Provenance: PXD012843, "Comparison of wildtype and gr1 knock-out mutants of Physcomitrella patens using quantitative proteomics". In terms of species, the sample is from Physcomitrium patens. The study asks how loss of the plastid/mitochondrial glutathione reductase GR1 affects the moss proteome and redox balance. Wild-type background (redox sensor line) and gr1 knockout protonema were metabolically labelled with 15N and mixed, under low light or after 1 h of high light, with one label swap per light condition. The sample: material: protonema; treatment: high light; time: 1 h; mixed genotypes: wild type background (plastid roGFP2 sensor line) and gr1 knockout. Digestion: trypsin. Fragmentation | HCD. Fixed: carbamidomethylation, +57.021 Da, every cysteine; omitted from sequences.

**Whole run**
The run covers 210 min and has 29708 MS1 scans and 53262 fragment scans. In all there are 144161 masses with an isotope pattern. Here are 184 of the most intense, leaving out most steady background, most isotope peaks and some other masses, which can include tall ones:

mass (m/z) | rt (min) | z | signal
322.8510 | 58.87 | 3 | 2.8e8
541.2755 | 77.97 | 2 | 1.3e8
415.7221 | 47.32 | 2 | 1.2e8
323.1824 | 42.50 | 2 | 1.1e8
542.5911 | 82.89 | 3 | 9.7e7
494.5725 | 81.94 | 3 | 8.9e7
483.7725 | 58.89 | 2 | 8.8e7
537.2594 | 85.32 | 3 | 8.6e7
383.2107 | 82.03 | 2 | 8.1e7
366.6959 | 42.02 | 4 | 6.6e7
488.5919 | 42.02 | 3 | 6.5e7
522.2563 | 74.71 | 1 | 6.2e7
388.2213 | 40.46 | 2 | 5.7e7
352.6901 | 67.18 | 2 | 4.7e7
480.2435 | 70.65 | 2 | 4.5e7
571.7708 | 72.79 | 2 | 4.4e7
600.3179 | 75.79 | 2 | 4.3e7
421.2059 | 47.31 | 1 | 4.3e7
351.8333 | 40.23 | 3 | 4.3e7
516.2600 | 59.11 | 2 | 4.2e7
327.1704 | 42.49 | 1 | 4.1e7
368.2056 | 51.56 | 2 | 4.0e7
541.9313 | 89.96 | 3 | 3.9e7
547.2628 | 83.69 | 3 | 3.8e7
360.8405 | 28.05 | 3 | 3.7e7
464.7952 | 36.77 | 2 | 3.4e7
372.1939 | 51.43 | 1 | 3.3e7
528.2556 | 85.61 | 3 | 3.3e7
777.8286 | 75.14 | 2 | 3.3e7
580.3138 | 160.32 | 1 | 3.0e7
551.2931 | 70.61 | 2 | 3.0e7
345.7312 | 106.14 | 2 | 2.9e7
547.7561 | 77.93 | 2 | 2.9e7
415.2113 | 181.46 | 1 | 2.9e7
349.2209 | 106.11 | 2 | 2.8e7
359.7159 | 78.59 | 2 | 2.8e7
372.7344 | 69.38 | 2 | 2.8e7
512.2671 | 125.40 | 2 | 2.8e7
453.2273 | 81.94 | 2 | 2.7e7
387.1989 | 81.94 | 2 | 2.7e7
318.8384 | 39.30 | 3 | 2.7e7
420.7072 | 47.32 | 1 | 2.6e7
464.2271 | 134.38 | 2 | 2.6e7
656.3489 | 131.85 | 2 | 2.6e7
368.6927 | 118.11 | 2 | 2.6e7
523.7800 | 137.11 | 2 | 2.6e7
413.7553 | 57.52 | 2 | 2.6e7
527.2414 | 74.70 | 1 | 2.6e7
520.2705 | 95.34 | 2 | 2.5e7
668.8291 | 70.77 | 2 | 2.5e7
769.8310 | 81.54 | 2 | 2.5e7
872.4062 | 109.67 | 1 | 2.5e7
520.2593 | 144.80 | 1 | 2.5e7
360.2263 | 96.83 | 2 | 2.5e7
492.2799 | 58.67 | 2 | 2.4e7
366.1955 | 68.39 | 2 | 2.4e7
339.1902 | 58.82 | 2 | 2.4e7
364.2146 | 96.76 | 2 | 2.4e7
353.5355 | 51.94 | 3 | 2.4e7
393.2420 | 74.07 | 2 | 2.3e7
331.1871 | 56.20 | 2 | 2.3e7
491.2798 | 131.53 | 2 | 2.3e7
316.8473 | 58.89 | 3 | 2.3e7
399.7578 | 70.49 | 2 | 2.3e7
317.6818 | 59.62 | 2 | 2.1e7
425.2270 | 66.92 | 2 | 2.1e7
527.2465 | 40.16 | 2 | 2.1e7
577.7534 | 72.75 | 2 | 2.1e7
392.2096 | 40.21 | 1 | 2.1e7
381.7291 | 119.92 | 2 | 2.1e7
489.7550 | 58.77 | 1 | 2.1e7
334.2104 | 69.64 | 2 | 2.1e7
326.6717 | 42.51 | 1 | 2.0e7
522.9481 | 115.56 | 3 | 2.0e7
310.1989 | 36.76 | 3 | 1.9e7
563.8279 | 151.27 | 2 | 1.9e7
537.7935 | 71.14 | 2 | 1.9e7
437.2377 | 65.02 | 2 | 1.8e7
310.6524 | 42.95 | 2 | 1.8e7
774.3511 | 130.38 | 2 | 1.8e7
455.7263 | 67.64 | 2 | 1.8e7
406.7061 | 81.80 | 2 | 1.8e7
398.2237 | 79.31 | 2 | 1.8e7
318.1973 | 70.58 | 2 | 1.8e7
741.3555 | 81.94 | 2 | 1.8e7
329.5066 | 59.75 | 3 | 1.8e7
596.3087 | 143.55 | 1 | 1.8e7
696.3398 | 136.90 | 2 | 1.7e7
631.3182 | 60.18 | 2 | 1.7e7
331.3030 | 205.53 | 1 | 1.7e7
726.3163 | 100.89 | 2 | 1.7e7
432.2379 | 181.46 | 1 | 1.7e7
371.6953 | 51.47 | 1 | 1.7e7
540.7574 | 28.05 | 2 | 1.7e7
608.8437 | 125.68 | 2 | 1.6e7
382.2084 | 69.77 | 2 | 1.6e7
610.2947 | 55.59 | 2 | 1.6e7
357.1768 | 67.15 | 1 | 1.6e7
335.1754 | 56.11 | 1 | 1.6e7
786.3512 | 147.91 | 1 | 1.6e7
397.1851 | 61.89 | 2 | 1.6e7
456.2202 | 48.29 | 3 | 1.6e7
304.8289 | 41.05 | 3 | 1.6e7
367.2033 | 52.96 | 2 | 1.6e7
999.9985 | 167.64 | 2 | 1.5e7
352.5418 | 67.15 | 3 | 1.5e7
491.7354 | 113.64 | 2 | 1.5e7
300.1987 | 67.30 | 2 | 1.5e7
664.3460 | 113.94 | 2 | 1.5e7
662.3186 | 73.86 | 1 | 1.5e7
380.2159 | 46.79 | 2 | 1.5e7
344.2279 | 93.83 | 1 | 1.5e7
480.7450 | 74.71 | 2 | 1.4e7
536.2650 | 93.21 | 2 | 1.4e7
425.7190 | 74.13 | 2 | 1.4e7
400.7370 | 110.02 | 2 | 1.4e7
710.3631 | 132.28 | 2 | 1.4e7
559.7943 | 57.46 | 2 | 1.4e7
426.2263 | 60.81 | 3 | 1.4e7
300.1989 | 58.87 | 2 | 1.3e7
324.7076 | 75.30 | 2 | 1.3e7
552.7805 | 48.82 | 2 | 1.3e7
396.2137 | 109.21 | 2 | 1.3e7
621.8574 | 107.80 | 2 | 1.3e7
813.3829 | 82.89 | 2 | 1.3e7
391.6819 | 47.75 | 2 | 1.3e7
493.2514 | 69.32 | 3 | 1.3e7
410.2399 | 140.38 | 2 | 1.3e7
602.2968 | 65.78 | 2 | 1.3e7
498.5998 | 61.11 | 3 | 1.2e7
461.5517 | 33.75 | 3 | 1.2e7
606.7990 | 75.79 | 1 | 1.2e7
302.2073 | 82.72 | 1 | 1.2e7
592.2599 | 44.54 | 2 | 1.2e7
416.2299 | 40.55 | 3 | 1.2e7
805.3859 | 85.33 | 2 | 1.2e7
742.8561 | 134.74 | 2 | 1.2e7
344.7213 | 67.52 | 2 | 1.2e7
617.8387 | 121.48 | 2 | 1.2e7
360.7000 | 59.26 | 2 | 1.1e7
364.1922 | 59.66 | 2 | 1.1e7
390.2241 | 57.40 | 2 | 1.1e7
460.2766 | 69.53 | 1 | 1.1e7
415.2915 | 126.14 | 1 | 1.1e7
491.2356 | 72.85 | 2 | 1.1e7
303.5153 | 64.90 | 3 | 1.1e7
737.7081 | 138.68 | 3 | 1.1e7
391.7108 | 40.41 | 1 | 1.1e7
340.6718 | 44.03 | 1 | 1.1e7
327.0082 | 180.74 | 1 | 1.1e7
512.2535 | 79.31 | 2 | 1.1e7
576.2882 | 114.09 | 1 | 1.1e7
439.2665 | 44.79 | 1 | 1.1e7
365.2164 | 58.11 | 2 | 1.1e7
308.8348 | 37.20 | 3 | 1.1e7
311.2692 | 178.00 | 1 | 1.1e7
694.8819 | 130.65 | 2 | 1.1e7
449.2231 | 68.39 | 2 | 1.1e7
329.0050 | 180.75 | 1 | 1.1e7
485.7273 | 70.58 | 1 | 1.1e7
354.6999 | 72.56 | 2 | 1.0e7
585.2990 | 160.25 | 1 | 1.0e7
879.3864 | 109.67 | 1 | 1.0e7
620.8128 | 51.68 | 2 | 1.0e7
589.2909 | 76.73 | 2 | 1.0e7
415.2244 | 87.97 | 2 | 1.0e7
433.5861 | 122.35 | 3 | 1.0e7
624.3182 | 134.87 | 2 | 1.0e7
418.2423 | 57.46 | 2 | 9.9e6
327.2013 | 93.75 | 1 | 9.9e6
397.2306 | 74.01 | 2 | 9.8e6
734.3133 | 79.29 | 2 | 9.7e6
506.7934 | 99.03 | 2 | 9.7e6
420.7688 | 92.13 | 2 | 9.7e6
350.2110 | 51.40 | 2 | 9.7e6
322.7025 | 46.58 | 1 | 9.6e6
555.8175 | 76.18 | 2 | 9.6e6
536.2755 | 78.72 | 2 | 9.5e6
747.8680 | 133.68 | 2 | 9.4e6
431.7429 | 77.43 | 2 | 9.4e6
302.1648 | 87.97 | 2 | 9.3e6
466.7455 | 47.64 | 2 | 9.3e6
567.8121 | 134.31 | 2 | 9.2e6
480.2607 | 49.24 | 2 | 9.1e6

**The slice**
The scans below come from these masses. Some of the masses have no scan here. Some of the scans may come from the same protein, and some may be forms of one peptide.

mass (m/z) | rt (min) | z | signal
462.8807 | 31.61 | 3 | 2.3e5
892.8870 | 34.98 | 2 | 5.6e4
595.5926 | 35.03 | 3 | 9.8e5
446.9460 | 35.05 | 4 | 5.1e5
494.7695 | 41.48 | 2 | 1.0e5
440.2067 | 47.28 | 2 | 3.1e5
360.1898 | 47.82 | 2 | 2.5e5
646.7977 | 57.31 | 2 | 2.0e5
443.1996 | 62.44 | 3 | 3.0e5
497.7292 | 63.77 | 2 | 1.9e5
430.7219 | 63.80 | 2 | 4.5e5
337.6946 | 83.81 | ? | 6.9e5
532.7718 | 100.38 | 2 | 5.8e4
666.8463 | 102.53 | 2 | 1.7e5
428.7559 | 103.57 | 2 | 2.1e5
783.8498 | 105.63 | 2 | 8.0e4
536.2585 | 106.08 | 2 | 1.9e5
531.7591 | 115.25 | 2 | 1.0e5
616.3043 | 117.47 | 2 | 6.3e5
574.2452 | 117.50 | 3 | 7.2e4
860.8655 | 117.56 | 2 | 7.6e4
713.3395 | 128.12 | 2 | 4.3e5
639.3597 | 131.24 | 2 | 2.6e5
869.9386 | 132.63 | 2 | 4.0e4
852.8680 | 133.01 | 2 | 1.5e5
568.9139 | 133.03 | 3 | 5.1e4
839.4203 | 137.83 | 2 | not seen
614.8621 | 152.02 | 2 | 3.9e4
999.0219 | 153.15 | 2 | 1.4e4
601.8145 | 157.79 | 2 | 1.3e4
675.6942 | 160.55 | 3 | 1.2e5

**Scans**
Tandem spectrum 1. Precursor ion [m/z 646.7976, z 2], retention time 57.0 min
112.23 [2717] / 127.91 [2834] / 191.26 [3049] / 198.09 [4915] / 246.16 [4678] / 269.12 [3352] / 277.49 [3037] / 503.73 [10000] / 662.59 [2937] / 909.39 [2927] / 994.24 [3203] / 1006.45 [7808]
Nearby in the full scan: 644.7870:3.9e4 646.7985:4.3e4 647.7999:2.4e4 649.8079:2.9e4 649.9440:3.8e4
Match: AGSAPEGSQFDAR (strong, 90%)
Protein: RNA helicase (LOC112284369, A9SY53)
Matched peaks: y2+ at 246.16 | y8+ at 909.39 | y9+ at 1006.45 | y9++ at 503.73 | b3-H2O+ at 198.09 | b4-H2O+ at 269.12

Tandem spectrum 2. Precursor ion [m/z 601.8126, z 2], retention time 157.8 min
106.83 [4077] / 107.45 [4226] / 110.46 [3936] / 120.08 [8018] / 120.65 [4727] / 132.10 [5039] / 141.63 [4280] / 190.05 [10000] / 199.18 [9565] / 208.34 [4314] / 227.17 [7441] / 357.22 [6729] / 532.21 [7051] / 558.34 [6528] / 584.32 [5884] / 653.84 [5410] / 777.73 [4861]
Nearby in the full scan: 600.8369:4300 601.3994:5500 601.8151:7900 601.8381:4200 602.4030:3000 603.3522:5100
Match: no reliable match

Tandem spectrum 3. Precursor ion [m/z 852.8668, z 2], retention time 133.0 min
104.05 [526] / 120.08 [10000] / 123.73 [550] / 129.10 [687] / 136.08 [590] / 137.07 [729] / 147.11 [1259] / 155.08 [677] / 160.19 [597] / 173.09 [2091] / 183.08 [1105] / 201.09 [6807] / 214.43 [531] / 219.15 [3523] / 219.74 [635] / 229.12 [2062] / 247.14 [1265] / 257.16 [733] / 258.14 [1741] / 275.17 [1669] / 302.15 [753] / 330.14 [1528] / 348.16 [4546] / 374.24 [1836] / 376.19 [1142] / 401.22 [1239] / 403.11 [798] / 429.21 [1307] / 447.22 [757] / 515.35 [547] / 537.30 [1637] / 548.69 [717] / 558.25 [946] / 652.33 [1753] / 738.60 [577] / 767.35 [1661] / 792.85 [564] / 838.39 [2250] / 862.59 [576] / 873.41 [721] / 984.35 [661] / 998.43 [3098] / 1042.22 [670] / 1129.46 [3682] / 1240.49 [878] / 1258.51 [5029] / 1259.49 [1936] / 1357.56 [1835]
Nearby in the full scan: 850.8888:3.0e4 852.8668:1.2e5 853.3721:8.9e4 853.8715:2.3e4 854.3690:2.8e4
Match: EAFVEMCADDYVQK (very strong, 99%)
Protein: Geranylgeranyl diphosphate reductase, chloroplastic (LOC112295439, A9U1T8)
Matched peaks: y1+ at 147.11 | y2+ at 275.17 | y3+ at 374.24 | y4+ at 537.30 | y5+ at 652.33 | y6+ at 767.35 | y7+ at 838.39 | y8+ at 998.43 | y9+ at 1129.46 | y10+ at 1258.51 | b2+ at 201.09 | b3+ at 348.16 | b4+ at 447.22 | y1-H2O+ at 129.10 | y2-H2O+ at 257.16 | y2-NH3+ at 258.14 | y10-H2O+ at 1240.49 | b2-H2O+ at 183.08 | b3-H2O+ at 330.14 | b4-H2O+ at 429.21 | b5-H2O+ at 558.25 | a2+ at 173.09 | FV-CO internal at 219.15 | VE internal at 229.12 | FV internal at 247.14 | FVE internal at 376.19 | imm M at 104.05 | imm F at 120.08 | imm Y at 136.08

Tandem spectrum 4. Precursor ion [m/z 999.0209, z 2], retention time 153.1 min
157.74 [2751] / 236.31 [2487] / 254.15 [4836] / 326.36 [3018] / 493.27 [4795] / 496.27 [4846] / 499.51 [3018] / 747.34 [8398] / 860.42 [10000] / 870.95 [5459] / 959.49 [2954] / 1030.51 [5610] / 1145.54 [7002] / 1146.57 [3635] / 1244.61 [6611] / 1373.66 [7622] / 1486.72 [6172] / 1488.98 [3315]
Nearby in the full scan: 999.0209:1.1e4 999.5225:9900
Match: VGTPGVLEVDAVIGADGANSR (strong, 90%)
Protein: a variant or close relative of Geranylgeranyl diphosphate reductase, chloroplastic (LOC112295439, A9U1T8)
Matched peaks: y8+ at 747.34 | y9+ at 860.42 | y10+ at 959.49 | y11+ at 1030.51 | y12+ at 1145.54 | y13+ at 1244.61 | y14+ at 1373.66 | y15+ at 1486.72 | b6-H2O+ at 493.27 | PGV internal at 254.15 | PGVLE internal at 496.27

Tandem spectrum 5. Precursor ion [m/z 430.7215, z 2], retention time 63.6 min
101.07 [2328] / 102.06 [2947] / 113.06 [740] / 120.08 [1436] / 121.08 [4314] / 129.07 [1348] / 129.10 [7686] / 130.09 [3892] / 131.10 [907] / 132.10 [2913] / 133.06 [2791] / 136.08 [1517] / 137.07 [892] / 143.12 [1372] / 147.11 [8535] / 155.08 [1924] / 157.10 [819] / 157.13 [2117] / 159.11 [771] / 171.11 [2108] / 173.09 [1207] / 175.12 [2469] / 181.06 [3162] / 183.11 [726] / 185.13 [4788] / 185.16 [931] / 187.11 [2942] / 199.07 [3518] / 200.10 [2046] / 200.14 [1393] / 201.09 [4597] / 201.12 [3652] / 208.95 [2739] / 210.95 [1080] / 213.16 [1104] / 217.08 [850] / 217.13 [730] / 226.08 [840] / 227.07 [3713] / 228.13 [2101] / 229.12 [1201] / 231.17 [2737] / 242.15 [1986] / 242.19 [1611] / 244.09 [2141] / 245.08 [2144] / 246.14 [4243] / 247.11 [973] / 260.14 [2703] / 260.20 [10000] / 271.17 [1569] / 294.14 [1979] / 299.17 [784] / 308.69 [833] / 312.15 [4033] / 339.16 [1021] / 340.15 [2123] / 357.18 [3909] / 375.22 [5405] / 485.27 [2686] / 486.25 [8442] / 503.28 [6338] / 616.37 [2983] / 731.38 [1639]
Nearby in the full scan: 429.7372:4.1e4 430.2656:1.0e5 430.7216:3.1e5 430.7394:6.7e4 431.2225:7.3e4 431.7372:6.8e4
Match: EDIQDLK (very strong, 99%)
Protein: Uncharacterized protein (LOC112286672, A0A2K1K302)
Matched peaks: y1+ at 147.11 | y2+ at 260.20 | y3+ at 375.22 | y4+ at 503.28 | y5+ at 616.37 | y5++ at 308.69 | b2+ at 245.08 | y1-H2O+ at 129.10 | y1-NH3+ at 130.09 | y2-H2O+ at 242.19 | y4-H2O+ at 485.27 | y4-NH3+ at 486.25 | b2-H2O+ at 227.07 | b3-H2O+ at 340.15 | a1+ at 102.06 | a2+ at 217.08 | DIQ internal at 357.18 | imm Q at 101.07

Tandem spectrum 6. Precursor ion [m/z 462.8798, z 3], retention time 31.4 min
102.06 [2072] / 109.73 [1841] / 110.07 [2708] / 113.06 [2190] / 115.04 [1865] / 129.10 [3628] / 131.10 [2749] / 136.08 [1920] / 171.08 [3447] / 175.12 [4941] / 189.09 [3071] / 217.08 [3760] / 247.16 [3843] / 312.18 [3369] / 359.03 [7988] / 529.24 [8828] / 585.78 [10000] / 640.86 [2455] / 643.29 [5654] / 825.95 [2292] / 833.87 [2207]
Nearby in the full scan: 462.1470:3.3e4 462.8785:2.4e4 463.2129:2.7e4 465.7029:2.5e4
Match: TDISDEEREHR (very strong, 99%)
Protein: Uncharacterized protein (LOC112286672, A0A2K1K302)
Matched peaks: y1+ at 175.12 | y2+ at 312.18 | y8++ at 529.24 | y9++ at 585.78 | y10++ at 643.29 | b2+ at 217.08 | a2+ at 189.09 | imm E at 102.06 | imm H at 110.07

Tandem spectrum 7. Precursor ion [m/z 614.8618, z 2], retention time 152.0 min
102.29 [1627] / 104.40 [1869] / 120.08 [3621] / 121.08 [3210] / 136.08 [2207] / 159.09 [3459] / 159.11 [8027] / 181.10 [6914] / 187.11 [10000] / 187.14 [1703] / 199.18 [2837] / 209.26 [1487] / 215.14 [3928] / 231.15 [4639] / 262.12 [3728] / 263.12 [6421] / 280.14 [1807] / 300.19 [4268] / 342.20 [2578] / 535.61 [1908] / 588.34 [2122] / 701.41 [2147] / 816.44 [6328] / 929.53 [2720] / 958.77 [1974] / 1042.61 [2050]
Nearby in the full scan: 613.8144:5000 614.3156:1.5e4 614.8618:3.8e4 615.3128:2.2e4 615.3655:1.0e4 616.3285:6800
Match: SVLLDIGADVVK (strong, 90%)
Protein: Thiamine phosphate synthase (LOC112291515, A0A7I4FCB2)
Matched peaks: y6+ at 588.34 | y7+ at 701.41 | y8+ at 816.44 | y9+ at 929.53 | y10+ at 1042.61 | b2+ at 187.11 | b3+ at 300.19 | y7-H2O++ at 342.20 | a2+ at 159.11

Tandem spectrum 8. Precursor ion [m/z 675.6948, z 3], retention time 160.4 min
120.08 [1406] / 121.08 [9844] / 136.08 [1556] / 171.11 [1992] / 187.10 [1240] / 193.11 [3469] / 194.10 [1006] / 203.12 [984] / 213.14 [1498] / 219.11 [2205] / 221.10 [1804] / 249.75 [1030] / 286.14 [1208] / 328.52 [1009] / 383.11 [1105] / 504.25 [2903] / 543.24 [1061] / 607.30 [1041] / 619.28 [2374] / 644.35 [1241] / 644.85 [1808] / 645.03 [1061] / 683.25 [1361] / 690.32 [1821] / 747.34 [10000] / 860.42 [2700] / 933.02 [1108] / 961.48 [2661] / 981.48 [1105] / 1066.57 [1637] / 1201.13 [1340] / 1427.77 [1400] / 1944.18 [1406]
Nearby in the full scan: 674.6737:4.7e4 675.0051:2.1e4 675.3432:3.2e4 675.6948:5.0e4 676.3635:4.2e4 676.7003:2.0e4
Match: IGTPAVLEVDAVIGADGANSR (strong, 90%)
Protein: Geranylgeranyl diphosphate reductase, chloroplastic (LOC112295439, A9U1T8)
Matched peaks: y5+ at 504.25 | y6+ at 619.28 | y7+ at 690.32 | y8+ at 747.34 | y9+ at 860.42 | b2+ at 171.11 | b11+ at 1066.57 | VDA internal at 286.14

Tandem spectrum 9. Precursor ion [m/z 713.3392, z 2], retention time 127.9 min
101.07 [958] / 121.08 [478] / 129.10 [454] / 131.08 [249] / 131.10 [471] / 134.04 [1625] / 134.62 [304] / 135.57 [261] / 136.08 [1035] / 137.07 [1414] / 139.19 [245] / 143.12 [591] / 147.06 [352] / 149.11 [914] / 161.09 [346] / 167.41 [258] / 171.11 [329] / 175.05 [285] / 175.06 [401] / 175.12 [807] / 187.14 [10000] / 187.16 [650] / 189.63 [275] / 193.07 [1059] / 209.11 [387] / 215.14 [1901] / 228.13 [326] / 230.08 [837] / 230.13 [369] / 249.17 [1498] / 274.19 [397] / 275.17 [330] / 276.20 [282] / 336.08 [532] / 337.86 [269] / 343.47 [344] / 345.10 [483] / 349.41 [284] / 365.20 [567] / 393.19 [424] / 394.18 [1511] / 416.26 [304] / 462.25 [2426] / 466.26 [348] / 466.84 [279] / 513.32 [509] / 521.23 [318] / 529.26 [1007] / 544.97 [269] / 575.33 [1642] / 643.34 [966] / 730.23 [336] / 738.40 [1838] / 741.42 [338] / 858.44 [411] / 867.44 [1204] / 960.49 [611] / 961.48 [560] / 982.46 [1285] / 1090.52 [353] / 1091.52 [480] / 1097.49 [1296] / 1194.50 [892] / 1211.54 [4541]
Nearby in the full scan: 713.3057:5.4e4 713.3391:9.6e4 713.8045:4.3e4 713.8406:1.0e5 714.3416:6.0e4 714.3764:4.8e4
Match: TLNDDEYIGMVR (very strong, 99%)
Protein: Geranylgeranyl diphosphate reductase, chloroplastic (LOC112295439, A9U1T8)
Matched peaks: y1+ at 175.12 | y2+ at 274.19 | y4+ at 462.25 | y5+ at 575.33 | y6+ at 738.40 | y7+ at 867.44 | y8+ at 982.46 | y9+ at 1097.49 | y10+ at 1211.54 | b2+ at 215.14 | y10-NH3+ at 1194.50 | a2+ at 187.14 | IG-CO internal at 143.12 | IG internal at 171.11 | LN internal at 228.13 | ND internal at 230.08 | NDD internal at 345.10 | DEYI internal at 521.23 | imm Y at 136.08

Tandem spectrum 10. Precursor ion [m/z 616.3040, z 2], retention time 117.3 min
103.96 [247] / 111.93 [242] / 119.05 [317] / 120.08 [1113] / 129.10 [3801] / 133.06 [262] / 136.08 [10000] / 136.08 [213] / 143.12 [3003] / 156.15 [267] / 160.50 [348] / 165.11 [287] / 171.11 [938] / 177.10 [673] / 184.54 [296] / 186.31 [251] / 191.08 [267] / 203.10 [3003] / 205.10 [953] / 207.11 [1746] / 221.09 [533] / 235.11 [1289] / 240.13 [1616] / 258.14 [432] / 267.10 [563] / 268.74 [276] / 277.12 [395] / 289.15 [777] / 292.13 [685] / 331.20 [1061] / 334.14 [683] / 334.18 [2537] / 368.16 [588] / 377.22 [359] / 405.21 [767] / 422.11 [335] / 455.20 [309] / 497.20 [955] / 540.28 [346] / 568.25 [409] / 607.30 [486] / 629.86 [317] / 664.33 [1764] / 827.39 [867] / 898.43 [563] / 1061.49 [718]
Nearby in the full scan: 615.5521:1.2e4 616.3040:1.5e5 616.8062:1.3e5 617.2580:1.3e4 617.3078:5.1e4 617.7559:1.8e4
Match: GIYAYGFEKPS (very strong, 99%)
Protein: RNA helicase (LOC112284369, A9SY53)
Matched peaks: y2+ at 203.10 | y3+ at 331.20 | y5+ at 607.30 | y6+ at 664.33 | y7+ at 827.39 | y8+ at 898.43 | y9+ at 1061.49 | b2+ at 171.11 | b3+ at 334.18 | b4+ at 405.21 | a2+ at 143.12 | a4+ at 377.22 | GF-CO internal at 177.10 | GF internal at 205.10 | YA-CO internal at 207.11 | YG internal at 221.09 | YA internal at 235.11 | EK-H2O internal at 240.13 | EK internal at 258.14 | FE internal at 277.12 | AYG internal at 292.13 | GFE internal at 334.14 | YGF internal at 368.16 | YGFE internal at 497.20 | imm F at 120.08 | imm Y at 136.08

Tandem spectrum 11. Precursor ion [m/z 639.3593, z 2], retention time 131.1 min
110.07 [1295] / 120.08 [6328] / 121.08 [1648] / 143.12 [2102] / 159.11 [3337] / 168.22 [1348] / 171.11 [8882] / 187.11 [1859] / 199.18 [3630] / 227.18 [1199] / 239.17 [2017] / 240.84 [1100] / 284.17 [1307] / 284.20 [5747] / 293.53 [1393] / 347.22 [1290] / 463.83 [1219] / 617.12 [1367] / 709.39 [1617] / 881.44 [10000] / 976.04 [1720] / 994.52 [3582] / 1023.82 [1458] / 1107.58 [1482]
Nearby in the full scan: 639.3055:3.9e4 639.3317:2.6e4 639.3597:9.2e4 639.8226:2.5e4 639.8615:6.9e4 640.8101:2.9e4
Match: VALIGDAAGYVTK (strong, 90%)
Protein: a variant or close relative of Geranylgeranyl diphosphate reductase, chloroplastic (LOC112295439, A9U1T8)
Matched peaks: y3+ at 347.22 | y7+ at 709.39 | y9+ at 881.44 | y10+ at 994.52 | b2+ at 171.11 | b3+ at 284.20 | a2+ at 143.12 | LI-CO internal at 199.18 | LI internal at 227.18

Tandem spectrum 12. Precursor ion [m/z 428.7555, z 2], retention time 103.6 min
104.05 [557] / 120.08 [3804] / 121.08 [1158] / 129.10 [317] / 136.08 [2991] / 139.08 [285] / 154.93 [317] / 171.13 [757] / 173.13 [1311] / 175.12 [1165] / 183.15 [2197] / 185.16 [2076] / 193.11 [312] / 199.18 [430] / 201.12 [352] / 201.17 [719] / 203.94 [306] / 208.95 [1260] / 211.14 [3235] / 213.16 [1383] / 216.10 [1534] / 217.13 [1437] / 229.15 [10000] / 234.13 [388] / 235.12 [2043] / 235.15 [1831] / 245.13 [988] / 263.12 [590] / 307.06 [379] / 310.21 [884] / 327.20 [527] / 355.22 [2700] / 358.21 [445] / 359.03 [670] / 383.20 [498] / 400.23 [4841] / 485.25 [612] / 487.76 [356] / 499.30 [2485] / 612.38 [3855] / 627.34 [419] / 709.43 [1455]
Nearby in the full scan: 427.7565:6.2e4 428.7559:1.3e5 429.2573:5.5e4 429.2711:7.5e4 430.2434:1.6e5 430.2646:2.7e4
Match: FPLVPQR (very strong, 99%)
Protein: Acetolactate synthase (LOC112290562, A9T869)
Matched peaks: y1+ at 175.12 | y3+ at 400.23 | y4+ at 499.30 | y5+ at 612.38 | y6+ at 709.43 | y6++ at 355.22 | b2+ at 245.13 | b3+ at 358.21 | y3-NH3+ at 383.20 | a2+ at 217.13 | PLV internal at 310.21 | imm F at 120.08

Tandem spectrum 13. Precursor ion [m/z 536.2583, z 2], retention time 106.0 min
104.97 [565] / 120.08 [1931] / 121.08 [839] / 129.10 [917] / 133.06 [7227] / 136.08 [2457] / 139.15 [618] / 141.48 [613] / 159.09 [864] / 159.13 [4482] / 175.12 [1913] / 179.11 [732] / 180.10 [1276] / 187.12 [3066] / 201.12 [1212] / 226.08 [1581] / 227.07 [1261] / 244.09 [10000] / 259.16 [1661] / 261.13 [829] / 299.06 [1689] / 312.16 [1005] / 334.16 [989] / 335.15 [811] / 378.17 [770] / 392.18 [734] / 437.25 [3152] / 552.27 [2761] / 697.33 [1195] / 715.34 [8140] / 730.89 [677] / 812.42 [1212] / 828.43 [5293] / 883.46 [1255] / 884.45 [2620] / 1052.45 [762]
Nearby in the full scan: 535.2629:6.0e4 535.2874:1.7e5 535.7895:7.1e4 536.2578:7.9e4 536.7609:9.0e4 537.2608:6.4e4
Match: DQIYDVYR (very strong, 99%)
Protein: a variant or close relative of RNA helicase (LOC112284369, A9SY53)
Matched peaks: y1+ at 175.12 | y3+ at 437.25 | y4+ at 552.27 | y5+ at 715.34 | y6+ at 828.43 | b2+ at 244.09 | y5-H2O+ at 697.33 | b2-H2O+ at 226.08 | b2-NH3+ at 227.07 | YDV internal at 378.17 | imm Y at 136.08

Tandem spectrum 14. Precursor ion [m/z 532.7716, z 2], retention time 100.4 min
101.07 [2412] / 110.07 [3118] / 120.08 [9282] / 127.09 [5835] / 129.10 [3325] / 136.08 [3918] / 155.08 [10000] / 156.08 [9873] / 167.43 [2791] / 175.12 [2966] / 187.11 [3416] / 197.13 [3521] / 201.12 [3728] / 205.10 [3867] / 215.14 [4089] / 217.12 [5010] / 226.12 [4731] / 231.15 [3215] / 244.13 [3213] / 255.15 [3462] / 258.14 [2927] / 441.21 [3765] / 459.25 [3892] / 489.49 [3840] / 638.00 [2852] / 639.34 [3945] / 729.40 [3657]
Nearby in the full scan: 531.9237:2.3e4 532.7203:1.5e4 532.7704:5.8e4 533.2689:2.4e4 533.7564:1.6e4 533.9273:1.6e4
Match: GPAEAVVDAVH (very strong, 99%)
Protein: Dynamin-related GTPase (LOC112296152, A9TRW1)
Matched peaks: y1+ at 156.08 | y2+ at 255.15 | y4+ at 441.21 | y6+ at 639.34 | b2+ at 155.08 | b3+ at 226.12 | a2+ at 127.09 | imm H at 110.07

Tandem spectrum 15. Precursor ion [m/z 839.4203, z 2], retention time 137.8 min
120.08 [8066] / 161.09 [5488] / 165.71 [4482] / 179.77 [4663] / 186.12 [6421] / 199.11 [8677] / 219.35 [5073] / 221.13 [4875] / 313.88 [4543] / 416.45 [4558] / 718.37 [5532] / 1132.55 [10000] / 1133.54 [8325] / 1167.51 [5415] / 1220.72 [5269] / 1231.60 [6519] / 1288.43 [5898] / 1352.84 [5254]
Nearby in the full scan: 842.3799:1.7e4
Match: TPTFVDADIGDAVQTK (strong, 90%)
Protein: SH3 domain-containing protein (LOC112293770, A9TB80)
Matched peaks: y7+ at 718.37 | y11+ at 1132.55 | y12+ at 1231.60 | b2+ at 199.11 | imm F at 120.08

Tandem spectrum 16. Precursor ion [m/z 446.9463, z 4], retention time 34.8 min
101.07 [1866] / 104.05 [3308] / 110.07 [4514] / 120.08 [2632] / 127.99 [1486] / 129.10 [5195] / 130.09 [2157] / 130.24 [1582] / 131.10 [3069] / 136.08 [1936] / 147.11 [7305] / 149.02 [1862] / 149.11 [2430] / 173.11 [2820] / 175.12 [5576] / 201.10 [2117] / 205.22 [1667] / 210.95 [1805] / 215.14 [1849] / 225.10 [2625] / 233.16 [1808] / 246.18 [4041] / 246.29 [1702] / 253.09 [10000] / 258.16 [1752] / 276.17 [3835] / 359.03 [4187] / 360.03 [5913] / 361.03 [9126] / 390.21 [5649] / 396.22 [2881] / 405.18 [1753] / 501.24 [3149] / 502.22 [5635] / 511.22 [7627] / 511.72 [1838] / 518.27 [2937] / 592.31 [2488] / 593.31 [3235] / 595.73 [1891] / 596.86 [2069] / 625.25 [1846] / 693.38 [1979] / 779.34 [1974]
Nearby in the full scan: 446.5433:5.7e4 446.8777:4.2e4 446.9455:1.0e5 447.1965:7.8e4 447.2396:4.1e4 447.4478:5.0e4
Match: DHTVSATHGDMDQNTR (strong, 90%)
Protein: RNA helicase (LOC112284369, A9SY53)
Matched peaks: y1+ at 175.12 | y2+ at 276.17 | y3+ at 390.21 | y4+ at 518.27 | b2+ at 253.09 | b10++ at 511.22 | y2-H2O+ at 258.16 | y4-NH3+ at 501.24 | b10-H2O++ at 502.22 | b12-H2O++ at 625.25 | a2+ at 225.10 | imm Q at 101.07 | imm M at 104.05 | imm H at 110.07

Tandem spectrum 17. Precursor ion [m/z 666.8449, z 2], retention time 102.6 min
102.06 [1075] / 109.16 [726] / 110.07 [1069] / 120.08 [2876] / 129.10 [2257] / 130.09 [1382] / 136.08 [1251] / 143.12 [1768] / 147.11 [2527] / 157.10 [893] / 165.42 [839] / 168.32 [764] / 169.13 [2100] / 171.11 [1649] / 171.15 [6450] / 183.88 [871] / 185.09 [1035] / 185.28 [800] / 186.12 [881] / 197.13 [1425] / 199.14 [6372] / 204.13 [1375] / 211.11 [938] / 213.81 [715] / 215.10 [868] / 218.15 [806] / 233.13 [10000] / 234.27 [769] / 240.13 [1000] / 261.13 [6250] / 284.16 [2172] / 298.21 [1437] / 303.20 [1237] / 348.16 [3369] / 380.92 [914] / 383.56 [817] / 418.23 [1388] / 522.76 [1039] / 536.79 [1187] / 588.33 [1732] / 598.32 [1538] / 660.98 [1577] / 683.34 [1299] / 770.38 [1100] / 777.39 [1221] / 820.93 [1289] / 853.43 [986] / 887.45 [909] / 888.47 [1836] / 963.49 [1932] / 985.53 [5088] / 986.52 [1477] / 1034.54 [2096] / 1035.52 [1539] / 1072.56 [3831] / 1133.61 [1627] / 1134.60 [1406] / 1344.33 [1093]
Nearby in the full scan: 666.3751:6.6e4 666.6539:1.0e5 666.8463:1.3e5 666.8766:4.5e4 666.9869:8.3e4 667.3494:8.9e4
Match: M[Oxidation]ISPSNVAVDVGK (very strong, 99%)
Protein: Geranylgeranyl diphosphate reductase, chloroplastic (LOC112295439, A9U1T8)
Matched peaks: y1+ at 147.11 | y2+ at 204.13 | y3+ at 303.20 | y4+ at 418.23 | y6+ at 588.33 | y9+ at 888.47 | y10+ at 985.53 | y11+ at 1072.56 | y11++ at 536.79 | b2+ at 261.13 | b3+ at 348.16 | y1-H2O+ at 129.10 | y1-NH3+ at 130.09 | y2-H2O+ at 186.12 | b2-CH4SO+ at 197.13 | b3-CH4SO+ at 284.16 | a2+ at 233.13

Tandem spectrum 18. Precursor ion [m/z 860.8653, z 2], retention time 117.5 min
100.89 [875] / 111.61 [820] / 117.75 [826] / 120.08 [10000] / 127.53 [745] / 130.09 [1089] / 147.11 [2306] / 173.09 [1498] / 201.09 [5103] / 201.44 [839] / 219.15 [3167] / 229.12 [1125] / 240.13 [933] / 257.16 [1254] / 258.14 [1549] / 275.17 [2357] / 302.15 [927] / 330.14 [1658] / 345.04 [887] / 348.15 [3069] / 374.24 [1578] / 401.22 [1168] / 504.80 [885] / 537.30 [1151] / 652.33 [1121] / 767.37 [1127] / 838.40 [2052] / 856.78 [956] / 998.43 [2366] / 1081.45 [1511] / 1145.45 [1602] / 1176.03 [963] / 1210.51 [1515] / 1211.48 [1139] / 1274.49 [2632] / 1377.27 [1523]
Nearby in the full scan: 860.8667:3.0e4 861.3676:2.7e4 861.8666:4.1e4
Against scan 3, this peptide measures about 16.00 Da heavier. The peaks in common include that scan's y1+, y2+, y3+, y4+, y5+, y6+, y7+ and y8+. Moved by the same mass: that scan's y9+ to 1145.45, y10+ to 1274.49.
Match: EAFVEM[Oxidation]CADDYVQK (very strong, 99%)
Protein: Geranylgeranyl diphosphate reductase, chloroplastic (LOC112295439, A9U1T8)
Matched peaks: y1+ at 147.11 | y2+ at 275.17 | y3+ at 374.24 | y4+ at 537.30 | y5+ at 652.33 | y6+ at 767.37 | y7+ at 838.40 | y8+ at 998.43 | y9+ at 1145.45 | y10+ at 1274.49 | b2+ at 201.09 | b3+ at 348.15 | y1-NH3+ at 130.09 | y2-H2O+ at 257.16 | y2-NH3+ at 258.14 | y9-CH4SO+ at 1081.45 | b3-H2O+ at 330.14 | a2+ at 173.09 | VE internal at 229.12 | imm F at 120.08

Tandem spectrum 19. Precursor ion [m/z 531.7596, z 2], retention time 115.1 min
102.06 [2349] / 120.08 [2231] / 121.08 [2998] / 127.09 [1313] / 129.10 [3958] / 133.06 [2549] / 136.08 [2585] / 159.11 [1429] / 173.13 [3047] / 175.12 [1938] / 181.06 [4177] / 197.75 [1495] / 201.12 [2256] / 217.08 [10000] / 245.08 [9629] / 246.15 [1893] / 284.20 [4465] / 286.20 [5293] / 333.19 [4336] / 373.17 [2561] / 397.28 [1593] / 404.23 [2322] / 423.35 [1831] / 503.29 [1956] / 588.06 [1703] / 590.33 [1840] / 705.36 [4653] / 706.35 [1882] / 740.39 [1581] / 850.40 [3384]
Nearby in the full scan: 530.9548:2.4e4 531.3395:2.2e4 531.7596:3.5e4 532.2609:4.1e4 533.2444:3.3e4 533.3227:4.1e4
Match: DEIDSVAWK (very strong, 99%)
Protein: Dynamin-related GTPase (LOC112296152, A9TRW1)
Matched peaks: y2+ at 333.19 | y3+ at 404.23 | y4+ at 503.29 | y5+ at 590.33 | y6+ at 705.36 | b2+ at 245.08 | y1-H2O+ at 129.10 | a2+ at 217.08 | DSVA internal at 373.17 | imm E at 102.06

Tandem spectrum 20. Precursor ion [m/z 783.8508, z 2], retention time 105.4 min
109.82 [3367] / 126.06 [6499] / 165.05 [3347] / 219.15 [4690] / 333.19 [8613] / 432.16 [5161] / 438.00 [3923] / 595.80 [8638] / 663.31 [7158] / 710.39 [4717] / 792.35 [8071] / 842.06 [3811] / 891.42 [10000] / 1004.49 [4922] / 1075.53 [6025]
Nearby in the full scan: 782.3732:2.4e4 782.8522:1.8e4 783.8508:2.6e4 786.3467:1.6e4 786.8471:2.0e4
Match: MCAEAIVEGSAN[Deamidated]GTR (strong, 90%)
Protein: Geranylgeranyl diphosphate reductase, chloroplastic (LOC112295439, A9U1T8)
Matched peaks: y3+ at 333.19 | y7+ at 663.31 | y8+ at 792.35 | y9+ at 891.42 | y10+ at 1004.49 | y11+ at 1075.53 | CAEA internal at 432.16

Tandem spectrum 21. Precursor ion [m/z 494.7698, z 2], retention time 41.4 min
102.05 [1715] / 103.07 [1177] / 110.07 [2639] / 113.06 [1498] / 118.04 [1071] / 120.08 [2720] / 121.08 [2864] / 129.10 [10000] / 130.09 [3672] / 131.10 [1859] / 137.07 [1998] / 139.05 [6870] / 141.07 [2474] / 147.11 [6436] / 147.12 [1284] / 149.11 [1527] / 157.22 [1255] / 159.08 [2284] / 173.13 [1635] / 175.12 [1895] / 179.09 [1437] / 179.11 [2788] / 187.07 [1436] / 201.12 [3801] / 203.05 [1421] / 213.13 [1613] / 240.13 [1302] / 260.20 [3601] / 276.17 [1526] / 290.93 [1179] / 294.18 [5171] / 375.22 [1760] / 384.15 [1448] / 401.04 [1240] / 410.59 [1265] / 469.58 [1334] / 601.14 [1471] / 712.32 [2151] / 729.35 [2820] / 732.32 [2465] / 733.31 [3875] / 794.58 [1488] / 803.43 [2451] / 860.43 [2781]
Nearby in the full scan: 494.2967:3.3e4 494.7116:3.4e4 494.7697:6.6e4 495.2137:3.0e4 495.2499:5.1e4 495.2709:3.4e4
Relative to scan 5, this peptide measures about 128.10 Da heavier. The peaks in common include that scan's y1+, y2+ and y3+.
Match: KEDIQDLK (moderate, 75%)
Protein: Uncharacterized protein (LOC112286672, A0A2K1K302), if the peptide is right
Matched peaks: y1+ at 147.11 | y2+ at 260.20 | y3+ at 375.22 | y7+ at 860.43 | y1-H2O+ at 129.10 | y1-NH3+ at 130.09 | b2-H2O+ at 240.13 | b6-NH3+ at 712.32 | imm E at 102.05

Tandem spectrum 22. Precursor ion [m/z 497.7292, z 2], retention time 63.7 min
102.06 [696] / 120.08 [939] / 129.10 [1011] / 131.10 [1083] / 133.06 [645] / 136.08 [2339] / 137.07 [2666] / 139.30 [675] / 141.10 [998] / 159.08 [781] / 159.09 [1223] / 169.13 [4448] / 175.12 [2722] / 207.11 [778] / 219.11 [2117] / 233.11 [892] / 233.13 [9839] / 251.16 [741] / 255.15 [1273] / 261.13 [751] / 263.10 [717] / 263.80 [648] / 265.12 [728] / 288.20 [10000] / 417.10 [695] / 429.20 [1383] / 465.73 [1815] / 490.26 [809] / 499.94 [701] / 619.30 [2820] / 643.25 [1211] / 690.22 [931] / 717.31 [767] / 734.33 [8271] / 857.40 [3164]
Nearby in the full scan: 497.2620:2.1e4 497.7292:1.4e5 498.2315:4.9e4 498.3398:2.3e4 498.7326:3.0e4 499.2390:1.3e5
Match: M[Oxidation]IDESDLR (very strong, 99%)
Protein: Geranylgeranyl diphosphate reductase, chloroplastic (LOC112295439, A9U1T8)
Matched peaks: y1+ at 175.12 | y2+ at 288.20 | y4+ at 490.26 | y5+ at 619.30 | y6+ at 734.33 | b2+ at 261.13 | y6-NH3+ at 717.31 | b6-CH4SO+ at 643.25 | a2+ at 233.13 | prec-CH4SO++ at 465.73 | imm E at 102.06

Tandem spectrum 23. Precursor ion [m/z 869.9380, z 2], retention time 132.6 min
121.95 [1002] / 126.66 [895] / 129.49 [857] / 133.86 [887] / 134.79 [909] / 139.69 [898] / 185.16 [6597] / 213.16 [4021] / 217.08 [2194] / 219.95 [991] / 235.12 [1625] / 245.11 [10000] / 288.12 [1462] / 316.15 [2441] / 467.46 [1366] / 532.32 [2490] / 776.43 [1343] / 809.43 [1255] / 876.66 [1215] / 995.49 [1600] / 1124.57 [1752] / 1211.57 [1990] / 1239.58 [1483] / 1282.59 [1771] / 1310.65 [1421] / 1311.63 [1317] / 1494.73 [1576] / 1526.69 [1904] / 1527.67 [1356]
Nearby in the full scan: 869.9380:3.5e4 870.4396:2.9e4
Match: IVSEADGYQPHLIAPE (strong, 90%)
Protein: Dynamin-related GTPase (LOC112296152, A9TRW1)
Matched peaks: y2+ at 245.11 | y3+ at 316.15 | y7+ at 776.43 | y10+ at 1124.57 | y14+ at 1526.69 | b2+ at 213.16 | b12+ at 1310.65 | a2+ at 185.16 | SE internal at 217.08 | PH internal at 235.12 | SEA internal at 288.12 | PHLIA internal at 532.32

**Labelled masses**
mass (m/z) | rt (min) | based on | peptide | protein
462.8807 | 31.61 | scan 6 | TDISDEEREHR | Uncharacterized protein (A0A2K1K302)
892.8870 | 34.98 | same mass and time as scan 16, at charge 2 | DHTVSATHGDMDQNTR | RNA helicase (A9SY53)
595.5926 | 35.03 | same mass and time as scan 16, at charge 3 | DHTVSATHGDMDQNTR | RNA helicase (A9SY53)
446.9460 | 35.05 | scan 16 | DHTVSATHGDMDQNTR | RNA helicase (A9SY53)
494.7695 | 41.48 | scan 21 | KEDIQDLK (uncertain) | Uncharacterized protein (A0A2K1K302), if the peptide is right
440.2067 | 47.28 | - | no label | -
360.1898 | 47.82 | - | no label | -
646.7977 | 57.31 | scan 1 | AGSAPEGSQFDAR | RNA helicase (A9SY53)
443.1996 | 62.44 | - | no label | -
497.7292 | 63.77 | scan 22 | M[Oxidation]IDESDLR | Geranylgeranyl diphosphate reductase, chloroplastic (A9U1T8)
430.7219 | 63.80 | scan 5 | EDIQDLK | Uncharacterized protein (A0A2K1K302)
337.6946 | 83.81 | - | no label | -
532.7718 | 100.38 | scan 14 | GPAEAVVDAVH | Dynamin-related GTPase (A9TRW1)
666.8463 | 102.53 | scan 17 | M[Oxidation]ISPSNVAVDVGK | Geranylgeranyl diphosphate reductase, chloroplastic (A9U1T8)
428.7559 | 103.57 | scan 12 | FPLVPQR | Acetolactate synthase (A9T869)
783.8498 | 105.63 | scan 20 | MCAEAIVEGSAN[Deamidated]GTR | Geranylgeranyl diphosphate reductase, chloroplastic (A9U1T8)
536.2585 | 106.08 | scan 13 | DQIYDVYR | a variant or close relative of RNA helicase (A9SY53)
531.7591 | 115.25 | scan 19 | DEIDSVAWK | Dynamin-related GTPase (A9TRW1)
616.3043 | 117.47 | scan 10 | GIYAYGFEKPS | RNA helicase (A9SY53)
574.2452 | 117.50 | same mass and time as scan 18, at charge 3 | EAFVEM[Oxidation]CADDYVQK | Geranylgeranyl diphosphate reductase, chloroplastic (A9U1T8)
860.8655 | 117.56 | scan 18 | EAFVEM[Oxidation]CADDYVQK | Geranylgeranyl diphosphate reductase, chloroplastic (A9U1T8)
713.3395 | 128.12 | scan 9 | TLNDDEYIGMVR | Geranylgeranyl diphosphate reductase, chloroplastic (A9U1T8)
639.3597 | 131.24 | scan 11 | VALIGDAAGYVTK | a variant or close relative of Geranylgeranyl diphosphate reductase, chloroplastic (A9U1T8)
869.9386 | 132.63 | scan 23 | IVSEADGYQPHLIAPE | Dynamin-related GTPase (A9TRW1)
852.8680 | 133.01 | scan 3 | EAFVEMCADDYVQK | Geranylgeranyl diphosphate reductase, chloroplastic (A9U1T8)
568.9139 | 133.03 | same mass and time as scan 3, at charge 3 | EAFVEMCADDYVQK | Geranylgeranyl diphosphate reductase, chloroplastic (A9U1T8)
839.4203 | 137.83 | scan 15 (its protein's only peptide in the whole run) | TPTFVDADIGDAVQTK | SH3 domain-containing protein (A9TB80) (rests on one peptide)
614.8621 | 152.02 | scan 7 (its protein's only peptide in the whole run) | SVLLDIGADVVK | Thiamine phosphate synthase (A0A7I4FCB2) (rests on one peptide)
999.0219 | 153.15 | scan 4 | VGTPGVLEVDAVIGADGANSR | a variant or close relative of Geranylgeranyl diphosphate reductase, chloroplastic (A9U1T8)
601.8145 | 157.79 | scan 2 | no label | -
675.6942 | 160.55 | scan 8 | IGTPAVLEVDAVIGADGANSR | Geranylgeranyl diphosphate reductase, chloroplastic (A9U1T8)

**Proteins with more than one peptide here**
- Scans 1, 10, 13 and 16: 4 peptides of RNA helicase (LOC112284369, A9SY53) or of its close relatives.
- Scans 3, 4, 8, 9, 11, 17, 18, 20 and 22: 8 peptides of Geranylgeranyl diphosphate reductase, chloroplastic (LOC112295439, A9U1T8) or of its close relatives.
- Scans 5 and 6: 2 peptides of Uncharacterized protein (LOC112286672, A0A2K1K302). These scans cover residues 99-105 and 108-118 of its 163 residues. Scan 21 may belong here too.
- Scans 14, 19 and 23: 3 peptides of Dynamin-related GTPase (LOC112296152, A9TRW1). These scans cover residues 389-404, 420-430 and 601-609 of its 609 residues.